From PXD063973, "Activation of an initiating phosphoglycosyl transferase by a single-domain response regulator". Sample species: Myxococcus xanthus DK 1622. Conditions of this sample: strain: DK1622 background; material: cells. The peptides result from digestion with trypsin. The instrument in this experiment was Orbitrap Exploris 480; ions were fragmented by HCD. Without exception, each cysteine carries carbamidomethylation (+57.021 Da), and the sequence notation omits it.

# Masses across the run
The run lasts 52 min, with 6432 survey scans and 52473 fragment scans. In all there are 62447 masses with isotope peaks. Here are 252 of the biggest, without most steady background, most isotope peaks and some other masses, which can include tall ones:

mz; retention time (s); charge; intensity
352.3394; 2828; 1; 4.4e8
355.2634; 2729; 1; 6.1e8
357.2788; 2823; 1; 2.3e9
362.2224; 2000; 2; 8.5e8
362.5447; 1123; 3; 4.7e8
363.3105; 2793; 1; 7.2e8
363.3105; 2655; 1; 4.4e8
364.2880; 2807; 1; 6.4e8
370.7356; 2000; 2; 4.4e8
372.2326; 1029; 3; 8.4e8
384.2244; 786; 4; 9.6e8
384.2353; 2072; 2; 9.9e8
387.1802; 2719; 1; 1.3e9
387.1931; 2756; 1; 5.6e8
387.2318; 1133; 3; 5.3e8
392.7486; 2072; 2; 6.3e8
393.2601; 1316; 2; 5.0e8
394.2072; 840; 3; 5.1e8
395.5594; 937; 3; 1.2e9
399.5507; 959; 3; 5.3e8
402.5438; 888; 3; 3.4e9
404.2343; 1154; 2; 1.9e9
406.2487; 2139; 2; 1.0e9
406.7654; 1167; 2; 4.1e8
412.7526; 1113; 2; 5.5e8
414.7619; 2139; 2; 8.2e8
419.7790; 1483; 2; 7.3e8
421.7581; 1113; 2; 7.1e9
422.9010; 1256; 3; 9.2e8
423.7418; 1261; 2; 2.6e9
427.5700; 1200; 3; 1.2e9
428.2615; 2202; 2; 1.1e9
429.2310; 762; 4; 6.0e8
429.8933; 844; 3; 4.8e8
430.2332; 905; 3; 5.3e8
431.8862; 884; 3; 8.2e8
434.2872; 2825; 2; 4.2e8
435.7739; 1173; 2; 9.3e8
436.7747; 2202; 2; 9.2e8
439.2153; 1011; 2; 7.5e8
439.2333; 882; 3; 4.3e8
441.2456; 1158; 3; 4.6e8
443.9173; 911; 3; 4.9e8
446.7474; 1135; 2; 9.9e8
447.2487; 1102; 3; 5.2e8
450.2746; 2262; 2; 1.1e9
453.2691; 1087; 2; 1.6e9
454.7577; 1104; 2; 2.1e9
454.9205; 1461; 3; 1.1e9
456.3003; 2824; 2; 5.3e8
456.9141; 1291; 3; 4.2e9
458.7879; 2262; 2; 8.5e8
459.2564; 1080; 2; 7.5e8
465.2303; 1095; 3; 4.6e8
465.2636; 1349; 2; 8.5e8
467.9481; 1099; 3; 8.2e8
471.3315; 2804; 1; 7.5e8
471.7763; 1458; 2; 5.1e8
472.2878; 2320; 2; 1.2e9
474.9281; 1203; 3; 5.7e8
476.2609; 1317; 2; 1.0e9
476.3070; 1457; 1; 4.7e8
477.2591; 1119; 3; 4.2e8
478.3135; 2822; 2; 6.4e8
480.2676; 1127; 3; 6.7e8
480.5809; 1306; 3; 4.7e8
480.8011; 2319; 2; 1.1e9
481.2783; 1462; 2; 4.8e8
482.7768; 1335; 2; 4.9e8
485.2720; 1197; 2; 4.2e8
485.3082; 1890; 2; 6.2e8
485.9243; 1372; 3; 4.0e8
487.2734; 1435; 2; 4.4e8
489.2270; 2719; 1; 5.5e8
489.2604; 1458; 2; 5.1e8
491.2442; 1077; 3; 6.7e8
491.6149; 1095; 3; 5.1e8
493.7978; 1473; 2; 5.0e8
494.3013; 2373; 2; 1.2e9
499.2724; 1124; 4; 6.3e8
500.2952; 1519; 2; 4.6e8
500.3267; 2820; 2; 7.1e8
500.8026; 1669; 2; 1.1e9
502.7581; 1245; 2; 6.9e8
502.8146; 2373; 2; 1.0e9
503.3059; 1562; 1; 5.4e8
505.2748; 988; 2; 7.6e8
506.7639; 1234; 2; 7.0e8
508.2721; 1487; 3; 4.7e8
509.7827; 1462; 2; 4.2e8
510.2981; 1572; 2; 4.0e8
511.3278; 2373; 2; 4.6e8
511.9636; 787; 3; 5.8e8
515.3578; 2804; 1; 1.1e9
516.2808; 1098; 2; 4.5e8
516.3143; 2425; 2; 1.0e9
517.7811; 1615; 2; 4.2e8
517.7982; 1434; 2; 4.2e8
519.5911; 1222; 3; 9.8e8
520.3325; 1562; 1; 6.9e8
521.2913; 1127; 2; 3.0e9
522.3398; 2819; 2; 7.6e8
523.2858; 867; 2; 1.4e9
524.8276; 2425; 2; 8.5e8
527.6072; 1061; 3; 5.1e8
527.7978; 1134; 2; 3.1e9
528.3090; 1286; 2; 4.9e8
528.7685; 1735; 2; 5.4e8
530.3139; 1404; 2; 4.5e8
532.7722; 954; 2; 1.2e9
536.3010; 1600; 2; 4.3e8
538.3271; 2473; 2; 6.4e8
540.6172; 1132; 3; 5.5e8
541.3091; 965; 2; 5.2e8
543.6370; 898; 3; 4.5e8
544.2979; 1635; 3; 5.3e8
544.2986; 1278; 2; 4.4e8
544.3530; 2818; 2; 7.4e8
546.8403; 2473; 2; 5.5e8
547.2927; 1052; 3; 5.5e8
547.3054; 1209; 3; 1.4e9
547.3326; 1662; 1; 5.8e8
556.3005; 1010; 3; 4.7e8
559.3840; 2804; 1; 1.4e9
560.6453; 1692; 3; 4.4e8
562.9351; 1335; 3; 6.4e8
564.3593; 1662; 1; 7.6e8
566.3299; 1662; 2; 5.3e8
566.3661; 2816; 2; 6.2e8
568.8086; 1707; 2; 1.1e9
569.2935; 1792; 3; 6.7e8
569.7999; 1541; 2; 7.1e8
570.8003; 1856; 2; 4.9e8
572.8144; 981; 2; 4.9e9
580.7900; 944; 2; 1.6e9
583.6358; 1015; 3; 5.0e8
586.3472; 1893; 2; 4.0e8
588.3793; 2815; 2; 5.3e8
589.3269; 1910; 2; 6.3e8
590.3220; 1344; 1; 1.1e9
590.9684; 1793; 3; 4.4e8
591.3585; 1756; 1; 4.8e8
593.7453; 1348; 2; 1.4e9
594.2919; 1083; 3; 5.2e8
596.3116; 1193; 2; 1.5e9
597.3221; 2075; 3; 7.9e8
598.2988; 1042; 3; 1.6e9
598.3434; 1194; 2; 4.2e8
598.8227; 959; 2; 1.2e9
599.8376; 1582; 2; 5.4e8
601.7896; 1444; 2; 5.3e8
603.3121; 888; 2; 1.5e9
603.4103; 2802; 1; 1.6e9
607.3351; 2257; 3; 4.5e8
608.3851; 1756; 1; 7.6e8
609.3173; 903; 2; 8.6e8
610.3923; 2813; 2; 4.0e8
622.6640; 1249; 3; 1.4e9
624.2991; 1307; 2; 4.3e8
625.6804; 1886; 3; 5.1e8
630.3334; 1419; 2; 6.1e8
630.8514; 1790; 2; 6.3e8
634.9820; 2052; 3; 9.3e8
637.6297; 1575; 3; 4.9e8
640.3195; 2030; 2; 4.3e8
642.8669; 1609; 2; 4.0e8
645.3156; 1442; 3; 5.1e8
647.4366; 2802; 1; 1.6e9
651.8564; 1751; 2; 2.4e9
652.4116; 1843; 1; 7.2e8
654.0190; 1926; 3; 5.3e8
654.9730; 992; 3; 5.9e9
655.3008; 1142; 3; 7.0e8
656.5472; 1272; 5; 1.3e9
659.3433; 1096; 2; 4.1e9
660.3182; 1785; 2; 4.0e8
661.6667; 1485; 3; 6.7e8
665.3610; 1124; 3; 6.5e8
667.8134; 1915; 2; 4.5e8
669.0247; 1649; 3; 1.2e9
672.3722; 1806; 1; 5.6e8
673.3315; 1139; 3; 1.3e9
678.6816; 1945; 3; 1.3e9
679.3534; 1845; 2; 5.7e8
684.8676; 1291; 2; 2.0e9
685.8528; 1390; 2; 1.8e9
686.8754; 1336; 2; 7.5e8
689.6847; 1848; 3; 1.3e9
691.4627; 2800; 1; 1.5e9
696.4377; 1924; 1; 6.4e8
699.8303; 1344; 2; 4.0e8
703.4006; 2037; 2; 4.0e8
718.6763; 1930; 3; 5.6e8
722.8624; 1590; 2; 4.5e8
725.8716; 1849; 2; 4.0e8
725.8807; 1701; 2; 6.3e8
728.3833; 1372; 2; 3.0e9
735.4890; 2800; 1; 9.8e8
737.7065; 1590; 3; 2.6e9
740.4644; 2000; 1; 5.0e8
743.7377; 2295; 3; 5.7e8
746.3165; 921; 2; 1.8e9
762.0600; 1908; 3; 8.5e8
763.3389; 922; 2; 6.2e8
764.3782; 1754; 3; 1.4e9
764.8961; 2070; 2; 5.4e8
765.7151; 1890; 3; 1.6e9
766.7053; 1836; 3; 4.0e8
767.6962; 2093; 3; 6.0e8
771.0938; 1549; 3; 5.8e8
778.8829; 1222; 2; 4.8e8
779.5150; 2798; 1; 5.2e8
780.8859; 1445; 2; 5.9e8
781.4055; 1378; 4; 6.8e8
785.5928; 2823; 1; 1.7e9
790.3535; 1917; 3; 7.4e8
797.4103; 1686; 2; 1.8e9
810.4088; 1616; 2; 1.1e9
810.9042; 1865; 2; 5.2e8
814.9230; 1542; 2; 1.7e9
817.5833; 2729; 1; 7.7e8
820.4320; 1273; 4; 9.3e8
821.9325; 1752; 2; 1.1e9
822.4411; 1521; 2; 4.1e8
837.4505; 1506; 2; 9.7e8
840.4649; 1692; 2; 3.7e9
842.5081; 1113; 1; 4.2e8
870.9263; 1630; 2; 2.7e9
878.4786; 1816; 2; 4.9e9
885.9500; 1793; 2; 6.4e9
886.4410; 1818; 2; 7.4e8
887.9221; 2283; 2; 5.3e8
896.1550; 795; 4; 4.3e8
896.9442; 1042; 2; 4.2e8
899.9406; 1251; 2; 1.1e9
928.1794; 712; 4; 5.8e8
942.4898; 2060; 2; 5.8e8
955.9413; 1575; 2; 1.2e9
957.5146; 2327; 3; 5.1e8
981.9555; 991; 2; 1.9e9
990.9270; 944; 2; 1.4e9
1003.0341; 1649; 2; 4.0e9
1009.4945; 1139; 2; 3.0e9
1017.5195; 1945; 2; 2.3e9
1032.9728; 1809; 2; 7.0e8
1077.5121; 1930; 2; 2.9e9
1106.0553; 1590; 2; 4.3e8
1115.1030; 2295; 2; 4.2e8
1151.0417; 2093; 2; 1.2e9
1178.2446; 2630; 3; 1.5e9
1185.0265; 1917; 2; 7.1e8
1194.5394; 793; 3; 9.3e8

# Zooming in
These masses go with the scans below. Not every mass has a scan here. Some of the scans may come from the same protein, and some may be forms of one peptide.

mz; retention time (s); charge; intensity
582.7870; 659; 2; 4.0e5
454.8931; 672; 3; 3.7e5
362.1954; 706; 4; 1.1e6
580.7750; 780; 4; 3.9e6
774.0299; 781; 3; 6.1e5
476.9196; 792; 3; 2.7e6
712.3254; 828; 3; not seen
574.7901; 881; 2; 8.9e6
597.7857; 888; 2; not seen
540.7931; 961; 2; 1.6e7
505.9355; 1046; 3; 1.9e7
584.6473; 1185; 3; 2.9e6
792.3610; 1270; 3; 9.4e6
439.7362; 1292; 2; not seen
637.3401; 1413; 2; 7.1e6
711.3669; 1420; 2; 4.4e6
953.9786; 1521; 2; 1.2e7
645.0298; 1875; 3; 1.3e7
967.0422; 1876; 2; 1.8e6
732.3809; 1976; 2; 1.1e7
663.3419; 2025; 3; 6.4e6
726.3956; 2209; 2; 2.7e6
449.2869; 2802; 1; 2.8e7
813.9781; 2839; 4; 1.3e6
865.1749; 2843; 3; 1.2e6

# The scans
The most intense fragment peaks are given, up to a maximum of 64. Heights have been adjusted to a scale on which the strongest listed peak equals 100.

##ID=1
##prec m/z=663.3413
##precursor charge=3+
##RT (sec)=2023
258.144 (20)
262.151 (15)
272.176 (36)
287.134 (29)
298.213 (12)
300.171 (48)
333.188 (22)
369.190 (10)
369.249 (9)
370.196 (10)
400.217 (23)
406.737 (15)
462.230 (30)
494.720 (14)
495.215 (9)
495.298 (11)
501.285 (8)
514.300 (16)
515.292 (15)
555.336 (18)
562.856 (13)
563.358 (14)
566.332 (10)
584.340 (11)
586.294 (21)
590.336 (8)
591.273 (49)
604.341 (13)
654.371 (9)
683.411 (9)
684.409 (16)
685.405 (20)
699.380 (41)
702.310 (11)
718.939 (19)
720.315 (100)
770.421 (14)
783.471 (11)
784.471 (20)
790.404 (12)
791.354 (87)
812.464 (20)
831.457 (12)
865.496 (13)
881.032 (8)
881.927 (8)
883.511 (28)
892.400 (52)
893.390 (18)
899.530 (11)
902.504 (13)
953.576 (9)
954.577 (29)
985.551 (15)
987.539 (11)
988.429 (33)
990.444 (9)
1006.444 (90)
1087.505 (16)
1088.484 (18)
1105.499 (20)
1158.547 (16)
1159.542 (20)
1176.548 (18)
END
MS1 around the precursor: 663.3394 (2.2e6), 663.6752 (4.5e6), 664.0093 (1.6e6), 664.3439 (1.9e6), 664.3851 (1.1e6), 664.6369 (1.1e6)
Match: LWSQALLAVNTAEEEASR (99%)
From: Phasin family protein (MXAN_3080, Q1D7U0)
Labelled peaks:
262.151 → y(2)
333.188 → y(3)
462.230 → y(4)
591.273 → y(5)
720.315 → y(6)
791.354 → y(7)
892.400 → y(8)
1006.444 → y(9)
1105.499 → y(10)
1176.548 → y(11)
300.171 → b(2)
586.294 → b(5)
699.380 → b(6)
812.464 → b(7)
883.511 → b(8)
287.134 → y(5)-18^2+
702.310 → y(6)-18
988.429 → y(9)-18
494.720 → y(9)-18^2+
495.215 → y(9)-17^2+
1087.505 → y(10)-18
1088.484 → y(10)-17
1158.547 → y(11)-18
369.190 → b(3)-18
865.496 → b(8)-18
272.176 → a(2)
784.471 → a(7)
298.213 → int ALL
369.249 → int ALLA
400.217 → int SQAL
1159.542 → y(11)-18 M+1
Further peaks fit a co-eluting peptide: GLSIGIVGLPNVGK, charge 2, m/z 662.40; its peaks: b(3) 258.144, y(5) 514.300, y(8) 783.471, y(10) 953.576

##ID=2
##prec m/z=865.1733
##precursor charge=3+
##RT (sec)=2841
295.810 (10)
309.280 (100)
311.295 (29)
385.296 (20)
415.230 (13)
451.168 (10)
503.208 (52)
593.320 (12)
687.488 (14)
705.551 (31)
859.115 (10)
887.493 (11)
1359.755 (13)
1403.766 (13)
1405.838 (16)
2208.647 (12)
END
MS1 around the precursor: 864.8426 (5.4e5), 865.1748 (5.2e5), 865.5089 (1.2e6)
Match: no confident match

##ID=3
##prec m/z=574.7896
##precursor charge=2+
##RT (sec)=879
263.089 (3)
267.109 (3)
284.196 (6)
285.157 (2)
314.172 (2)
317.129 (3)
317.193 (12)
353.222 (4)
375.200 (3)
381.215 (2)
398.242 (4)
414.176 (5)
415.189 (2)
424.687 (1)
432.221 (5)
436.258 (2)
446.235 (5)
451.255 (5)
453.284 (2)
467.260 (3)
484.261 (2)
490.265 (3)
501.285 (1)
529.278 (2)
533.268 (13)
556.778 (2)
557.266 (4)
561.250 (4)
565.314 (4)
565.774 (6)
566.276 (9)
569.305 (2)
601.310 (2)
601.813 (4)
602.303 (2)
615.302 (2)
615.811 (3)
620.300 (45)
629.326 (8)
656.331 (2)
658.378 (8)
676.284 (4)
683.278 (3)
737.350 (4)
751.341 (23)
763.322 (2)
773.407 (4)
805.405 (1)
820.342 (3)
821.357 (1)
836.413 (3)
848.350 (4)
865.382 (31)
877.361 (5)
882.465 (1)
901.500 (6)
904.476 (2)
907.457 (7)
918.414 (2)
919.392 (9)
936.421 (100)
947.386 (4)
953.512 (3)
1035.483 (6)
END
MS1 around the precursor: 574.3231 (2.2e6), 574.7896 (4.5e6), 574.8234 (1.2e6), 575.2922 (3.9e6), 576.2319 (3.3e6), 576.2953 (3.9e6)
Match: LVANMSTDAAR (99%)
From: Lipoprotein (MXAN_3698, Q1D638)
Labelled peaks:
317.193 → y(3)
432.221 → y(4)
533.268 → y(5)
620.300 → y(6)
751.341 → y(7)
865.382 → y(8)
936.421 → y(9)
1035.483 → y(10)
284.196 → b(3)
398.242 → b(4)
529.278 → b(5)
415.189 → y(4)-17
848.350 → y(8)-17
424.687 → y(8)-17^2+
918.414 → y(9)-18
919.392 → y(9)-17
381.215 → b(4)-17
501.285 → a(5)
566.276 → parent-17^2+
285.157 → int VAN
317.129 → int ANM
Further peaks fit a co-eluting peptide: FVKDPSEVVK, charge 2, m/z 574.32; its peaks: b(4) 490.265, y(6) 658.378, y(7) 773.407, y(8) 901.500

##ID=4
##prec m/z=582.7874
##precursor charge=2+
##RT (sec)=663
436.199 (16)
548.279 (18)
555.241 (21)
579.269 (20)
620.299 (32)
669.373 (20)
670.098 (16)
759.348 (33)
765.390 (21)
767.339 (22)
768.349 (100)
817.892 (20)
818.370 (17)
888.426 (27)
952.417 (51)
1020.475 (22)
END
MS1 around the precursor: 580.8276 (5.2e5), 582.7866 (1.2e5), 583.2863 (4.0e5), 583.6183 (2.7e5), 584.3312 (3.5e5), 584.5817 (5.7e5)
Compared with scan 3, this peptide measures about 16.00 Da heavier. Recurring here: that scan's y(6). Shifted by that mass: scan 3's y(7) to 767.339, y(9) to 952.417.
Match: LVANM[Oxidation]STDAAR (90%)
From: Lipoprotein (MXAN_3698, Q1D638)
Labelled peaks:
620.299 → y(6)
767.339 → y(7)
952.417 → y(9)

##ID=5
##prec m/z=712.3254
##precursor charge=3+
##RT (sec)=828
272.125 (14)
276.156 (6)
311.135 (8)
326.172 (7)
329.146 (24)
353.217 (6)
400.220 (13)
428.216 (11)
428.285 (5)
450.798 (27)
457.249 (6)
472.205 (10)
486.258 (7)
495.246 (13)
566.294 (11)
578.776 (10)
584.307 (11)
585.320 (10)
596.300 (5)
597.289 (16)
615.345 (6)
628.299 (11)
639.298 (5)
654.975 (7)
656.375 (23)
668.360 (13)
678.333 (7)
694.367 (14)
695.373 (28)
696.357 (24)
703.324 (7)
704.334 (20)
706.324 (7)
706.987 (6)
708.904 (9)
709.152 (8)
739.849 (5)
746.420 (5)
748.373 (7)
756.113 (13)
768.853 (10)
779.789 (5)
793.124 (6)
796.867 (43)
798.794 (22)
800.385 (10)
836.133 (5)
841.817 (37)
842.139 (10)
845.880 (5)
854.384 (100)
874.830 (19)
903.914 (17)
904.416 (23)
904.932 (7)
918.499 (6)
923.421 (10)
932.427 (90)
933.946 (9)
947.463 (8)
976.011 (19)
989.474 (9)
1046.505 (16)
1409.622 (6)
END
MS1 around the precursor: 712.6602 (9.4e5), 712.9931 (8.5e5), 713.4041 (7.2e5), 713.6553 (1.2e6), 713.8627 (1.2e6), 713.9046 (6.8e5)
Match: GDVGVDGGATEETKDEAEVEK (90%)
From: Uncharacterized protein (MXAN_3132, Q1D7N8)
Labelled peaks:
276.156 → y(2)
947.463 → y(8)
739.849 → y(13)^2+
796.867 → y(15)^2+
854.384 → y(16)^2+
903.914 → y(17)^2+
932.427 → y(18)^2+
654.975 → y(19)^3+
272.125 → b(3)
329.146 → b(4)
428.216 → b(5)
486.258 → y(4)-18
845.880 → y(16)-17^2+
923.421 → y(18)-18^2+
311.135 → b(4)-18
400.220 → a(5)
706.324 → parent-18^3+
904.416 → y(17)^2+ M+1

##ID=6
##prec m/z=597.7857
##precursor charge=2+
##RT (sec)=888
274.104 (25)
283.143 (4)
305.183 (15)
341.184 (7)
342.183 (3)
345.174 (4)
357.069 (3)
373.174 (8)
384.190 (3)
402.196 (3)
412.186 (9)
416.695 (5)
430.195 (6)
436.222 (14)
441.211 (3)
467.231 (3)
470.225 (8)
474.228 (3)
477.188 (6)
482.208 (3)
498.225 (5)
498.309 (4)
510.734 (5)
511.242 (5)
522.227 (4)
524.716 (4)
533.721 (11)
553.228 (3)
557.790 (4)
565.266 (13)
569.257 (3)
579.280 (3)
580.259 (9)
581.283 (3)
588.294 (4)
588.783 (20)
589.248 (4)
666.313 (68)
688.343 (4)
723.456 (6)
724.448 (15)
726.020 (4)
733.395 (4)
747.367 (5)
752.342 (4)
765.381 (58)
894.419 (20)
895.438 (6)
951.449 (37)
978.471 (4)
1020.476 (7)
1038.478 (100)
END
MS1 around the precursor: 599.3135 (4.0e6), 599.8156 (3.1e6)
Match: GVSGEVTEMSAK (99%)
From: Uncharacterized protein (MXAN_3132, Q1D7N8)
Labelled peaks:
305.183 → y(3)
436.222 → y(4)
565.266 → y(5)
666.313 → y(6)
765.381 → y(7)
894.419 → y(8)
951.449 → y(9)
1038.478 → y(10)
430.195 → b(5)
747.367 → y(7)-18
1020.476 → y(10)-18
510.734 → y(10)-18^2+
283.143 → b(4)-18
412.186 → b(5)-18
402.196 → a(5)
588.783 → parent-18^2+
274.104 → int SGE
373.174 → int VSGE

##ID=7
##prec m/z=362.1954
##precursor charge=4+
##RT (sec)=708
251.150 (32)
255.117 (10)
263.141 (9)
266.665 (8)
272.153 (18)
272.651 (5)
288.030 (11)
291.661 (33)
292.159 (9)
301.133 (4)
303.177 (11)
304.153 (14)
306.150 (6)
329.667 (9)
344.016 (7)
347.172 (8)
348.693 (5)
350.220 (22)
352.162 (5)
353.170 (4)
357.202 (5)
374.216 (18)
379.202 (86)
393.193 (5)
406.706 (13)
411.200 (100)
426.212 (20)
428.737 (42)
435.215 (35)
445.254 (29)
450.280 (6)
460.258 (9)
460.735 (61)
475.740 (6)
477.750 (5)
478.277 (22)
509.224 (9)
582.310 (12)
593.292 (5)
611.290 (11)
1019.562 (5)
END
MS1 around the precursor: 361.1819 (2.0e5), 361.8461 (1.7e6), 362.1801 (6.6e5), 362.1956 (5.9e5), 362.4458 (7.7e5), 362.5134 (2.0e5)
Match: LHVQVGTEHAAAGR (99%)
From: Pkn9 associate protein 1 (k9ap1, Q1D925)
Labelled peaks:
303.177 → y(3)
374.216 → y(4)
445.254 → y(5)
582.310 → y(6)
291.661 → y(6)^2+
406.706 → y(8)^2+
435.215 → y(9)^2+
251.150 → b(2)
350.220 → b(3)
478.277 → b(4)
347.172 → y(7)-18^2+
426.212 → y(9)-18^2+
475.740 → y(10)-18^2+
450.280 → a(4)

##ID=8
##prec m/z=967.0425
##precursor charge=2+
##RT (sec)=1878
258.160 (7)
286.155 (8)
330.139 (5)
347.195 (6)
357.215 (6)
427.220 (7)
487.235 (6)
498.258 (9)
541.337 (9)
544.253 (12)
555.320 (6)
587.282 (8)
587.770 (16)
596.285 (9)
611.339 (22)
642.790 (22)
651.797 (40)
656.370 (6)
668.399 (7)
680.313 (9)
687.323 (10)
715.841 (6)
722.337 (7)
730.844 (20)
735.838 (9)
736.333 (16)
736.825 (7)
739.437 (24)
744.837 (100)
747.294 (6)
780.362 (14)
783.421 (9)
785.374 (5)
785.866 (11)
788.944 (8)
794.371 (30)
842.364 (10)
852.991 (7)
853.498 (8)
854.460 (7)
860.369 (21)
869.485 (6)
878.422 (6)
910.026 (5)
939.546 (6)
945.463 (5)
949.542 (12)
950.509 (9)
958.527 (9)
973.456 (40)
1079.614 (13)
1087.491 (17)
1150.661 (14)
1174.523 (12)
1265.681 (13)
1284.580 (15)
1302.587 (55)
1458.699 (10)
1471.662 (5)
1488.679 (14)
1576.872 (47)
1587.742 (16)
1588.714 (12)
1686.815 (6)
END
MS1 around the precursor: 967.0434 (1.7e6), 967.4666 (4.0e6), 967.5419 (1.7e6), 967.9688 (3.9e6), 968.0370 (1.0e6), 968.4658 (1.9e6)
Match: DLKPTLDALPPAVQEAVR (90%)
From: Lipoprotein (MXAN_3698, Q1D638)
Labelled peaks:
869.485 → y(8)
1079.614 → y(10)
1150.661 → y(11)
1265.681 → y(12)
1576.872 → y(15)
788.944 → y(15)^2+
852.991 → y(16)^2+
357.215 → b(3)
555.320 → b(5)
668.399 → b(6)
783.421 → b(7)
854.460 → b(8)
949.542 → b(9)-18
950.509 → b(9)-17
958.527 → parent-17^2+
853.498 → y(16)^2+ M+1

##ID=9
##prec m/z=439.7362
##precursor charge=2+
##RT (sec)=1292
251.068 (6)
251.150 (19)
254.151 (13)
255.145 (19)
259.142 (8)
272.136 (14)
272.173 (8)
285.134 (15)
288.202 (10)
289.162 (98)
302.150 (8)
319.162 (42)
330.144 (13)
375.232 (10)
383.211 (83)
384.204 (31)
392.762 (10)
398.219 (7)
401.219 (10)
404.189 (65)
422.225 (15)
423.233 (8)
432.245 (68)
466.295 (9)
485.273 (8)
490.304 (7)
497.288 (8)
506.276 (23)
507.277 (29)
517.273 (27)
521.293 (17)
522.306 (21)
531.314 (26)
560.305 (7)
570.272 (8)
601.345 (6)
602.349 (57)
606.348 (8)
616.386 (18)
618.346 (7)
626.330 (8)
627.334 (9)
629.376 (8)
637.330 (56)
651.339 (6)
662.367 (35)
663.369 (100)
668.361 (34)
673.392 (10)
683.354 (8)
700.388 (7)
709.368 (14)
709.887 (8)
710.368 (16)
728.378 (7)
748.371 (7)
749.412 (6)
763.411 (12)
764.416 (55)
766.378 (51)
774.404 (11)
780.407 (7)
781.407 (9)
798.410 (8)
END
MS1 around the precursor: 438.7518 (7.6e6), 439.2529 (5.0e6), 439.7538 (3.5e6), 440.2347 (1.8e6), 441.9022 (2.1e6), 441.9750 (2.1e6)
Match: EFAVLGDK (99%)
From: TIGR02265 family protein (MXAN_5830, Q1D056)
Labelled peaks:
319.162 → y(3)
432.245 → y(4)
531.314 → y(5)
602.349 → y(6)
749.412 → y(7)
560.305 → b(5)
330.144 → b(3)-18
Further peaks fit a co-eluting peptide: VFHIETALNNR, charge 3, m/z 438.57; its peaks: y(2) 289.162, b(3) 384.204, b(4) 497.288, b(5) 626.330, b(7) 798.410

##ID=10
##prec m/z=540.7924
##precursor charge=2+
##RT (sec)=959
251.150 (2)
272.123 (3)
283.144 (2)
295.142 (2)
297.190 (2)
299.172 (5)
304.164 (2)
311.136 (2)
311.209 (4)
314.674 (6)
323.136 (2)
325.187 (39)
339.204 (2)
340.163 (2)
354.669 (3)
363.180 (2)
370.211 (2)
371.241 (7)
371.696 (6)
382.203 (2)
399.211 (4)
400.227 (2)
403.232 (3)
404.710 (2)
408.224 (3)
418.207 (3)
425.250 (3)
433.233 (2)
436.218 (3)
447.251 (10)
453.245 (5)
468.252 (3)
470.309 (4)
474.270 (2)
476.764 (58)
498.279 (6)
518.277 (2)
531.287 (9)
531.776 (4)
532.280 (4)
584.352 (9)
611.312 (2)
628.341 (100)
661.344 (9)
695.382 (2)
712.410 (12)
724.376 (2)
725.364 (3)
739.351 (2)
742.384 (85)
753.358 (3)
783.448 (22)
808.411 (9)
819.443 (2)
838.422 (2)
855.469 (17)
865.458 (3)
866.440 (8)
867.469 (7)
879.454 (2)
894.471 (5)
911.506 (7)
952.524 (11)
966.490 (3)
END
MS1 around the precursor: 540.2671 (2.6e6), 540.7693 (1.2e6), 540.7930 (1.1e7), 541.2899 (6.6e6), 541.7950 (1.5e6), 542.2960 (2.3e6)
Match: GAPINPGAVER (99%)
From: Lipoprotein (MXAN_3698, Q1D638)
Labelled peaks:
304.164 → y(2)
403.232 → y(3)
474.270 → y(4)
531.287 → y(5)
628.341 → y(6)
314.674 → y(6)^2+
742.384 → y(7)
371.696 → y(7)^2+
855.469 → y(8)
952.524 → y(9)
476.764 → y(9)^2+
339.204 → b(4)
453.245 → b(5)
611.312 → y(6)-17
724.376 → y(7)-18
725.364 → y(7)-17
363.180 → y(7)-17^2+
468.252 → y(9)-17^2+
436.218 → b(5)-17
311.209 → a(4)
425.250 → a(5)
532.280 → parent-17^2+
325.187 → int PIN
340.163 → int NPGA
Further peaks fit a co-eluting peptide: GLQAQNVRPV, charge 2, m/z 541.31; its peaks: b(3) 299.172, b(4) 370.211, y(3) 371.241, y(4) 470.309, y(5) 584.352, y(6) 712.410, y(7) 783.448, y(8) 911.506

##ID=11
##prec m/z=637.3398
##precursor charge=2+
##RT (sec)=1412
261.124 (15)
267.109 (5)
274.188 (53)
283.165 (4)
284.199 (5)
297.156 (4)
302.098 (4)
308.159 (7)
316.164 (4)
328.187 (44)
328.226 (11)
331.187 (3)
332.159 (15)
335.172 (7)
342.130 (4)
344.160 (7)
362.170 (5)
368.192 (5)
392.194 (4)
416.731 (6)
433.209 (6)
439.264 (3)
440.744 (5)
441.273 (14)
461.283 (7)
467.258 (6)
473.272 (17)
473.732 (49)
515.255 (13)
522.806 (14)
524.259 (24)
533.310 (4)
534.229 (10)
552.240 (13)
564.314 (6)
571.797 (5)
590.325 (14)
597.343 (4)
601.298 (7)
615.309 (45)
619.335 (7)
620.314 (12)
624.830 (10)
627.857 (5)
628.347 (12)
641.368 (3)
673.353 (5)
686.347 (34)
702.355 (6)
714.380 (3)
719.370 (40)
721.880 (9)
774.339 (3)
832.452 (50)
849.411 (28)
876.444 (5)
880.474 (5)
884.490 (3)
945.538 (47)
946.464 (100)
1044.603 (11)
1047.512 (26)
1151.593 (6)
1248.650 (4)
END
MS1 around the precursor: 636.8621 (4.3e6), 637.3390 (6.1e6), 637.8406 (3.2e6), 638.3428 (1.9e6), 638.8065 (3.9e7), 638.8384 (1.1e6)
Match: LLTPYAPEDVR (99%)
From: Lipoprotein (MXAN_3698, Q1D638)
Labelled peaks:
274.188 → y(2)
615.309 → y(5)
308.159 → y(5)^2+
686.347 → y(6)
849.411 → y(7)
946.464 → y(8)
473.732 → y(8)^2+
1047.512 → y(9)
524.259 → y(9)^2+
328.226 → b(3)
515.255 → y(9)-18^2+
571.797 → y(10)-18^2+
641.368 → b(6)-18
261.124 → int PY
332.159 → int PYA
342.130 → int PED
344.160 → int TPY-18
362.170 → int TPY
433.209 → int TPYA

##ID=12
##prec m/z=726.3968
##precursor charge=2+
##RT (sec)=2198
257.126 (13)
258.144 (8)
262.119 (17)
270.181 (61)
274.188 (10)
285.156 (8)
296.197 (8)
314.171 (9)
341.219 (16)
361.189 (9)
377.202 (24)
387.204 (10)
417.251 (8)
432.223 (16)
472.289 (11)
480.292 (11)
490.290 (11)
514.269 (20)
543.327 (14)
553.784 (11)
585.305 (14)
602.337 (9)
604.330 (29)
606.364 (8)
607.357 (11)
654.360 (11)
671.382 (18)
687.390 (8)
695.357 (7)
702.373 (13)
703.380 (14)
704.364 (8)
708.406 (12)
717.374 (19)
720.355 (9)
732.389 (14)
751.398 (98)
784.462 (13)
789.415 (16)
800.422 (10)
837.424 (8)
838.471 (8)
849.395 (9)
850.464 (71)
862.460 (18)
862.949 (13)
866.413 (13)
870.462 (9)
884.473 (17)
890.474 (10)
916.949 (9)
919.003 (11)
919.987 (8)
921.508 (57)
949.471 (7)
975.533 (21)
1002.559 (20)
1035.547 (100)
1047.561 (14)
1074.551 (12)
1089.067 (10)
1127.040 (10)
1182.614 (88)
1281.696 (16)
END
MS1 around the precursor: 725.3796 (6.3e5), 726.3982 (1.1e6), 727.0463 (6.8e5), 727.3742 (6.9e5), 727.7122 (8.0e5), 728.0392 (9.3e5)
Match: GLVFNAVFNLTEK (99%)
From: TIGR02265 family protein (MXAN_5830, Q1D056)
Labelled peaks:
377.202 → y(3)
490.290 → y(4)
604.330 → y(5)
751.398 → y(6)
850.464 → y(7)
921.508 → y(8)
1035.547 → y(9)
1182.614 → y(10)
1281.696 → y(11)
270.181 → b(3)
417.251 → b(4)
602.337 → b(6)
258.144 → y(2)-18
514.269 → b(5)-17
585.305 → b(6)-17
262.119 → int FN
285.156 → int NAV
361.189 → int VFN
432.223 → int VFNA

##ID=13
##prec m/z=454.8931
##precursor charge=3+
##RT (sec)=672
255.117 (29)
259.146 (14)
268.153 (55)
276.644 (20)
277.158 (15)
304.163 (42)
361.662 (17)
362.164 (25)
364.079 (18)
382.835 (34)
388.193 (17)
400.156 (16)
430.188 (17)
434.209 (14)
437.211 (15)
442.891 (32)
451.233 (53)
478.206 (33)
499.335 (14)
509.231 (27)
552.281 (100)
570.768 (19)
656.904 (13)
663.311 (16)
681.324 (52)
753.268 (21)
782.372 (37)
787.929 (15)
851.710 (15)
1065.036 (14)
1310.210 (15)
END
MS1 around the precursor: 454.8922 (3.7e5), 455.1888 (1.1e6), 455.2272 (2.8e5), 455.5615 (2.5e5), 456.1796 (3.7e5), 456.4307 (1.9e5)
Match: EKHSVTETFER (99%)
From: Phasin family protein (MXAN_3080, Q1D7U0)
Labelled peaks:
304.163 → y(2)
451.233 → y(3)
552.281 → y(4)
276.644 → y(4)^2+
681.324 → y(5)
782.372 → y(6)
434.209 → y(3)-17
663.311 → y(5)-18

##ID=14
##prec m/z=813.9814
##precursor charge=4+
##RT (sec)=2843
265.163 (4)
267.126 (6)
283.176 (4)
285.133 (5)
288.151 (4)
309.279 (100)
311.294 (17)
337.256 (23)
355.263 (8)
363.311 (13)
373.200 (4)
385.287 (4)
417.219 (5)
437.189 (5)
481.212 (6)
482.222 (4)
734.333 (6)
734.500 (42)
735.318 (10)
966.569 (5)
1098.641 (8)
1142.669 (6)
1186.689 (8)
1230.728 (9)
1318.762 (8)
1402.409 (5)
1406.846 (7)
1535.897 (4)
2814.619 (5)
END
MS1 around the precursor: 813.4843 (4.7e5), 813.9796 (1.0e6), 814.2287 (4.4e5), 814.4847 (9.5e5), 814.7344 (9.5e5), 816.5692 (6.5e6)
Match: no confident match

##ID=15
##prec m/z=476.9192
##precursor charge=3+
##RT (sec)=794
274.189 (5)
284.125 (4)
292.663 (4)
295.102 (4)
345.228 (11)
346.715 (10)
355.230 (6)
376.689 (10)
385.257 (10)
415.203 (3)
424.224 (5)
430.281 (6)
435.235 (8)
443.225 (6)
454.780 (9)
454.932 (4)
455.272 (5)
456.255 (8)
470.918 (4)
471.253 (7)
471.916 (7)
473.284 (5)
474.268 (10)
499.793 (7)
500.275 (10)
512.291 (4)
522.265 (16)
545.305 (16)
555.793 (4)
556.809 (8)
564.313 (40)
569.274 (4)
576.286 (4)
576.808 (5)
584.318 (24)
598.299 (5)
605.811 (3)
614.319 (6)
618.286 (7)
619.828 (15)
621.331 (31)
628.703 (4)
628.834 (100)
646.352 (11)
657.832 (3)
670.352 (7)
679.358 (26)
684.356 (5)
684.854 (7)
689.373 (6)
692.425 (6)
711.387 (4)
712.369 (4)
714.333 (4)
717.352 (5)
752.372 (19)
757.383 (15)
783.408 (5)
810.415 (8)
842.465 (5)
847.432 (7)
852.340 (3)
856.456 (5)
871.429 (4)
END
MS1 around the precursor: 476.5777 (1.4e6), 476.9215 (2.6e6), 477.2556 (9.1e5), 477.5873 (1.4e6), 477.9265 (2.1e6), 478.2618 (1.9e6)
Match: ATEERPVTAEGLR (99%)
From: Molybdopterin-binding domain protein (MXAN_3437, Q1D6T9)
Labelled peaks:
345.228 → y(3)
474.268 → y(4)
545.305 → y(5)
646.352 → y(6)
499.793 → y(9)^2+
564.313 → y(10)^2+
628.834 → y(11)^2+
679.358 → y(12)^2+
783.408 → b(7)
456.255 → y(4)-18
555.793 → y(10)-17^2+
619.828 → y(11)-18^2+
670.352 → y(12)-18^2+
284.125 → b(3)-18
569.274 → b(5)-18
470.918 → parent-18^3+
471.253 → parent-18^3+ M+1

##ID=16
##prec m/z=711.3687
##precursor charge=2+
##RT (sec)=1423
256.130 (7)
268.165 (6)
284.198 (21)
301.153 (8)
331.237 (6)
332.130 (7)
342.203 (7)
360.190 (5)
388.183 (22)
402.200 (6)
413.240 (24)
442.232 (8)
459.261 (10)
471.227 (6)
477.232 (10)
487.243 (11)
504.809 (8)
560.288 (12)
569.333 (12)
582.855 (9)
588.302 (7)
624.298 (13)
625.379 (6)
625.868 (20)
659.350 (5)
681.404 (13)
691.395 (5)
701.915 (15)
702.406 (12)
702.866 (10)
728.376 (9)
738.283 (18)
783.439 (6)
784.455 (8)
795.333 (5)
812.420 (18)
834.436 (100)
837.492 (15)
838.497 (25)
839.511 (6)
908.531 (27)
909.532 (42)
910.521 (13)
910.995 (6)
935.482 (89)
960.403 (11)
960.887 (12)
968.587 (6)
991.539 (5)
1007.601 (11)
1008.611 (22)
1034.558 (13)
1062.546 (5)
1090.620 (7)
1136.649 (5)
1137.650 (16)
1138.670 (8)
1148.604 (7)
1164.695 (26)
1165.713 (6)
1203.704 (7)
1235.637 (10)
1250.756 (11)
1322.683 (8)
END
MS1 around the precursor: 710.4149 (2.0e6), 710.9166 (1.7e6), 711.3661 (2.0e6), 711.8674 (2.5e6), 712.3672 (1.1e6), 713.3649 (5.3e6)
Match: VSSNVTPLFGDASK (99%)
From: Lipoprotein (MXAN_3698, Q1D638)
Labelled peaks:
477.232 → y(5)
624.298 → y(6)
834.436 → y(8)
935.482 → y(9)
1034.558 → y(10)
1148.604 → y(11)
1235.637 → y(12)
1322.683 → y(13)
388.183 → b(4)
487.243 → b(5)
588.302 → b(6)
402.200 → y(4)-18
360.190 → y(7)-18^2+
256.130 → b(3)-18
459.261 → a(5)
702.866 → parent-17^2+
301.153 → int SNV

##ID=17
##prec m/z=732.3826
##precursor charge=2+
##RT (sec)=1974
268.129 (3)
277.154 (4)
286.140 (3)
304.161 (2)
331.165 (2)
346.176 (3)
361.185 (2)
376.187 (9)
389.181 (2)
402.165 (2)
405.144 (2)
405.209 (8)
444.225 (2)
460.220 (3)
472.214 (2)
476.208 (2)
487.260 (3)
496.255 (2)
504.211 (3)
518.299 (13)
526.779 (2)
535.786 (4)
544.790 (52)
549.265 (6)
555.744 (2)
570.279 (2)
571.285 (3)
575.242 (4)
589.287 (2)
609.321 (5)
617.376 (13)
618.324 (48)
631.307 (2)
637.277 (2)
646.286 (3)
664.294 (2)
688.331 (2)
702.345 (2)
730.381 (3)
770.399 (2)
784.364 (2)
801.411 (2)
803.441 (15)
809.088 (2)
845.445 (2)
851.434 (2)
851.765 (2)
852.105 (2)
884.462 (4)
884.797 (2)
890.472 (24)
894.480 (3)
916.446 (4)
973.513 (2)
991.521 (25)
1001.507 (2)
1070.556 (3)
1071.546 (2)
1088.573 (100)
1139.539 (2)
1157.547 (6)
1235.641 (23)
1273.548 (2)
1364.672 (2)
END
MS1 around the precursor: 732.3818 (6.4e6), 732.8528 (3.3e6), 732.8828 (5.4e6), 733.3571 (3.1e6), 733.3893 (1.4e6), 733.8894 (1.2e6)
Match: VEFPTSWVITER (99%)
From: Lipoprotein (MXAN_3698, Q1D638)
Labelled peaks:
304.161 → y(2)
405.209 → y(3)
803.441 → y(6)
890.472 → y(7)
991.521 → y(8)
1088.573 → y(9)
544.790 → y(9)^2+
1235.641 → y(10)
618.324 → y(10)^2+
1364.672 → y(11)
376.187 → b(3)
973.513 → y(8)-18
487.260 → y(8)-18^2+
1070.556 → y(9)-18
1071.546 → y(9)-17
535.786 → y(9)-18^2+
609.321 → y(10)-18^2+
268.129 → int PTS-18
286.140 → int PTS
346.176 → int FPT
571.285 → int PTSWV

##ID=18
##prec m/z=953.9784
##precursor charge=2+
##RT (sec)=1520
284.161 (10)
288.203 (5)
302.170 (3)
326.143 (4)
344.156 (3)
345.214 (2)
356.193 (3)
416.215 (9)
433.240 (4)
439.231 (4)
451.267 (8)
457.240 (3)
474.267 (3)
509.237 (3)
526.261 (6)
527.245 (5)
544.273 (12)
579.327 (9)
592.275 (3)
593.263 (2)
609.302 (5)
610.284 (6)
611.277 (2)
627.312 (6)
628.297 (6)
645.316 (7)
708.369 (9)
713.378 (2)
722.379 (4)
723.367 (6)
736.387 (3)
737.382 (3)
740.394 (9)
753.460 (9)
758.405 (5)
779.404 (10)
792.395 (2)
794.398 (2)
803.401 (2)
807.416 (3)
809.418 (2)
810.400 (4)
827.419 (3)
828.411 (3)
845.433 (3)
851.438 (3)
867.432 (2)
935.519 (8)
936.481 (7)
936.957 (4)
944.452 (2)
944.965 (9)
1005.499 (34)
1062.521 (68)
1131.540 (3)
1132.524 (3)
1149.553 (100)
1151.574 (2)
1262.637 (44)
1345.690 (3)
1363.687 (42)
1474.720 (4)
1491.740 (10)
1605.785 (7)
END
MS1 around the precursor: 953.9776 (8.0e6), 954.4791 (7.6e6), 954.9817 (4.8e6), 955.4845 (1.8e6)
Match: TSLNQTLSGPEAEQYLR (99%)
From: Lipoprotein (MXAN_3698, Q1D638)
Labelled peaks:
288.203 → y(2)
451.267 → y(3)
579.327 → y(4)
708.369 → y(5)
779.404 → y(6)
1005.499 → y(8)
1062.521 → y(9)
1149.553 → y(10)
1262.637 → y(11)
1363.687 → y(12)
1491.740 → y(13)
1605.785 → y(14)
803.401 → y(14)^2+
302.170 → b(3)
416.215 → b(4)
544.273 → b(5)
645.316 → b(6)
758.405 → b(7)
845.433 → b(8)
1131.540 → y(10)-18
1132.524 → y(10)-17
1474.720 → y(13)-17
794.398 → y(14)-18^2+
284.161 → b(3)-18
526.261 → b(5)-18
527.245 → b(5)-17
627.312 → b(6)-18
628.297 → b(6)-17
740.394 → b(7)-18
827.419 → b(8)-18
828.411 → b(8)-17
944.965 → parent-18^2+
326.143 → int NQT-18
344.156 → int NQT
356.193 → int LNQ
457.240 → int LNQT

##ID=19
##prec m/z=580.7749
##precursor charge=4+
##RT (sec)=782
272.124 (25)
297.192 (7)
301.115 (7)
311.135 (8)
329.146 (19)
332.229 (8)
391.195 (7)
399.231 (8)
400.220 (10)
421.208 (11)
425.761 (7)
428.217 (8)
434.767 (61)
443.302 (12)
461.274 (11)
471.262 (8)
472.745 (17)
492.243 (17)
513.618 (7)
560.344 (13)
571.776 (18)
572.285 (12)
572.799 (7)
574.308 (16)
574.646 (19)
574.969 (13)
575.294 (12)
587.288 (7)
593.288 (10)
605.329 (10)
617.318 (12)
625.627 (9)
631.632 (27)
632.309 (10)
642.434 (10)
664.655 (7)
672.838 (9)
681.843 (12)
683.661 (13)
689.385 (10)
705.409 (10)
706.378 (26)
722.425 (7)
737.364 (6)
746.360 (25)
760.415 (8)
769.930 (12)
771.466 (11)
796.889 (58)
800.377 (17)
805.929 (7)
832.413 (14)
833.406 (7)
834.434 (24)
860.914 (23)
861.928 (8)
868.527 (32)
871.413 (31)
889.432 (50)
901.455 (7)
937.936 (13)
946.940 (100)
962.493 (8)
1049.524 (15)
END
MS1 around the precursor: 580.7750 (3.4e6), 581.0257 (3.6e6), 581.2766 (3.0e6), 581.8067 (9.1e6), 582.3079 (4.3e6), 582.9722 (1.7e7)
Compared with scan 5, this peptide measures about 185.12 Da heavier. Recurring here: that scan's b(3), b(4) and b(5). Shifted by that mass, divided by the ion's charge: scan 5's y(2) to 461.274 (y(4) here), y(13)^2+ to 832.413 (y(15)^2+ here), y(15)^2+ to 889.432 (y(17)^2+ here), y(16)^2+ to 946.940 (y(18)^2+ here).
Match: GDVGVDGGATEETKDEAEVEKGK (99%)
From: Uncharacterized protein (MXAN_3132, Q1D7N8)
Labelled peaks:
332.229 → y(3)
461.274 → y(4)
560.344 → y(5)
689.385 → y(6)
760.415 → y(7)
617.318 → y(11)^2+
681.843 → y(12)^2+
746.360 → y(13)^2+
796.889 → y(14)^2+
832.413 → y(15)^2+
860.914 → y(16)^2+
889.432 → y(17)^2+
593.288 → y(17)^3+
946.940 → y(18)^2+
631.632 → y(18)^3+
664.655 → y(19)^3+
683.661 → y(20)^3+
272.124 → b(3)
329.146 → b(4)
428.217 → b(5)
672.838 → y(12)-18^2+
737.364 → y(13)-18^2+
937.936 → y(18)-18^2+
311.135 → b(4)-18
400.220 → a(5)
301.115 → int DGGA

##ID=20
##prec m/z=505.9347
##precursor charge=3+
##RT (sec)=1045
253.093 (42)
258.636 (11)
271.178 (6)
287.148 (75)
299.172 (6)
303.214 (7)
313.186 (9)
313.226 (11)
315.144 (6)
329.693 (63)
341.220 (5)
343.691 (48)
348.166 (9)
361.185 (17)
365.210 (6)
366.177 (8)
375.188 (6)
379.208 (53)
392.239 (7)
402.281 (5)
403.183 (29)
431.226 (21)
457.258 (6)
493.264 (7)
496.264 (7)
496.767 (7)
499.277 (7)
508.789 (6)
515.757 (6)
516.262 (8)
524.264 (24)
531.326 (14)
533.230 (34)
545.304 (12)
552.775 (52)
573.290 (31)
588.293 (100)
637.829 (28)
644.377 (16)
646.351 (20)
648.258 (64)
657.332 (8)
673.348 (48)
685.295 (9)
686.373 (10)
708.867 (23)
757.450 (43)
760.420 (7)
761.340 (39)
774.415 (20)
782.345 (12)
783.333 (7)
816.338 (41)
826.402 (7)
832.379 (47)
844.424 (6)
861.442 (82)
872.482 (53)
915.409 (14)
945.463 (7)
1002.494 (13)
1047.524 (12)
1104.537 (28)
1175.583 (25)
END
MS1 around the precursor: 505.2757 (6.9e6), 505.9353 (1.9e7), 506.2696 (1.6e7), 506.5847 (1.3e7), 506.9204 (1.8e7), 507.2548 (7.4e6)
Match: VAAVAGWSQDEVKR (99%)
From: Phasin family protein (MXAN_3080, Q1D7U0)
Labelled peaks:
303.214 → y(2)
402.281 → y(3)
531.326 → y(4)
646.351 → y(5)
774.415 → y(6)
861.442 → y(7)
431.226 → y(7)^2+
1047.524 → y(8)
524.264 → y(8)^2+
1104.537 → y(9)
552.775 → y(9)^2+
1175.583 → y(10)
588.293 → y(10)^2+
637.829 → y(11)^2+
673.348 → y(12)^2+
708.867 → y(13)^2+
341.220 → b(4)
844.424 → y(7)-17
515.757 → y(8)-17^2+
313.226 → a(4)
299.172 → int AVAG
313.186 → int AAVA
315.144 → int AGW
Further peaks fit a co-eluting peptide: HGAHLGIALDGDADR, charge 3, m/z 506.59; its peaks: y(3) 361.185, b(4) 403.183, y(5) 533.230, b(6) 573.290, y(6) 648.258, b(7) 686.373, y(7) 761.340, y(8) 832.379, y(9) 945.463

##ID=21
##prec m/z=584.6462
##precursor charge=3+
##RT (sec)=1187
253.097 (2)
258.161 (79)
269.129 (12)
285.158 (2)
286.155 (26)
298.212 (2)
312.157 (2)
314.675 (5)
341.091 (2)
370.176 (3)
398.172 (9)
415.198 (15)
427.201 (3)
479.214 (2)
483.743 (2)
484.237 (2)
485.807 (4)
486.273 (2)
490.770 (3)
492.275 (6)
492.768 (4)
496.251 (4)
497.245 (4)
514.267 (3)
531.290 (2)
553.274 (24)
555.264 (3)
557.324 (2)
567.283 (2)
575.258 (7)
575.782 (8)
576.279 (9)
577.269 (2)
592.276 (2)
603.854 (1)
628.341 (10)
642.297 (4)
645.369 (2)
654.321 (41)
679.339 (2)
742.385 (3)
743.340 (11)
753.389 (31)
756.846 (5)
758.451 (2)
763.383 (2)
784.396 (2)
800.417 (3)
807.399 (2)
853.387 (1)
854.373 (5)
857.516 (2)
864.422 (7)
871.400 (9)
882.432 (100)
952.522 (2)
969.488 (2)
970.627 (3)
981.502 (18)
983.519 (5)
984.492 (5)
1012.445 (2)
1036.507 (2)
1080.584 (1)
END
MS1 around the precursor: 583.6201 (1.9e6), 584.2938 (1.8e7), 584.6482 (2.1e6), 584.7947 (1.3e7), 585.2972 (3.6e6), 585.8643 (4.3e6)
Compared with scan 10, the neutral mass is about 671.35 Da heavier. Recurring here: that scan's y(5), y(6), y(6)^2+, y(7) and y(9).
Match: LLDDSKGAPINPGAVER (90%)
From: Lipoprotein (MXAN_3698, Q1D638)
Labelled peaks:
531.290 → y(5)
628.341 → y(6)
314.675 → y(6)^2+
742.385 → y(7)
952.522 → y(9)
1080.584 → y(11)
763.383 → y(15)^2+
800.417 → b(8)
514.267 → y(5)-17

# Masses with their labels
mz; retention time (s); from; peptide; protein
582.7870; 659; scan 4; LVANM[Oxidation]STDAAR; Lipoprotein (Q1D638)
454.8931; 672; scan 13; EKHSVTETFER; Phasin family protein (Q1D7U0)
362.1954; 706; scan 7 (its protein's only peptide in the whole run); LHVQVGTEHAAAGR; k9ap1 (rests on one peptide)
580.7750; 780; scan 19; GDVGVDGGATEETKDEAEVEKGK; Uncharacterized protein (Q1D7N8)
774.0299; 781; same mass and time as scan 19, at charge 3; GDVGVDGGATEETKDEAEVEKGK; Uncharacterized protein (Q1D7N8)
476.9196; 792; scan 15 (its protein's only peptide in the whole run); ATEERPVTAEGLR; Molybdopterin-binding domain protein (Q1D6T9) (rests on one peptide)
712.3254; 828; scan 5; GDVGVDGGATEETKDEAEVEK; Uncharacterized protein (Q1D7N8)
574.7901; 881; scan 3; LVANMSTDAAR; Lipoprotein (Q1D638)
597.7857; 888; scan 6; GVSGEVTEMSAK; Uncharacterized protein (Q1D7N8)
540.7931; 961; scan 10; GAPINPGAVER; Lipoprotein (Q1D638)
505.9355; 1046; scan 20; VAAVAGWSQDEVKR; Phasin family protein (Q1D7U0)
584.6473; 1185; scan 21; LLDDSKGAPINPGAVER; Lipoprotein (Q1D638)
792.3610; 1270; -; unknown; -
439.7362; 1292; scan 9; EFAVLGDK; TIGR02265 family protein (Q1D056)
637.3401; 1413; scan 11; LLTPYAPEDVR; Lipoprotein (Q1D638)
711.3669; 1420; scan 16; VSSNVTPLFGDASK; Lipoprotein (Q1D638)
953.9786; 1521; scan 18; TSLNQTLSGPEAEQYLR; Lipoprotein (Q1D638)
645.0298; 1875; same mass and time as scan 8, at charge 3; DLKPTLDALPPAVQEAVR; Lipoprotein (Q1D638)
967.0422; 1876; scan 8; DLKPTLDALPPAVQEAVR; Lipoprotein (Q1D638)
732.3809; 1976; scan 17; VEFPTSWVITER; Lipoprotein (Q1D638)
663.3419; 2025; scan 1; LWSQALLAVNTAEEEASR; Phasin family protein (Q1D7U0)
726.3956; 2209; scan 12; GLVFNAVFNLTEK; TIGR02265 family protein (Q1D056)
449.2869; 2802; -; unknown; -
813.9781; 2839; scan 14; unknown; -
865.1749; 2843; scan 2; unknown; -

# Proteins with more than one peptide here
- Scans 1, 13 and 20: 3 peptides of Phasin family protein (MXAN_3080, Q1D7U0). These scans cover residues 10-38 and 43-56 of its 116 residues.
- Scans 3, 4, 8, 10, 11, 16, 17, 18 and 21: 8 peptides of Lipoprotein (MXAN_3698, Q1D638). These scans cover residues 33-63, 65-92, 105-116, 167-184 and 188-198 of its 248 residues.
- Scans 5, 6 and 19: 3 peptides of Uncharacterized protein (MXAN_3132, Q1D7N8). These scans cover residues 16-38 and 88-99 of its 229 residues.
- Scans 9 and 12: 2 peptides of TIGR02265 family protein (MXAN_5830, Q1D056). These scans cover residues 23-35 and 137-144 of its 194 residues.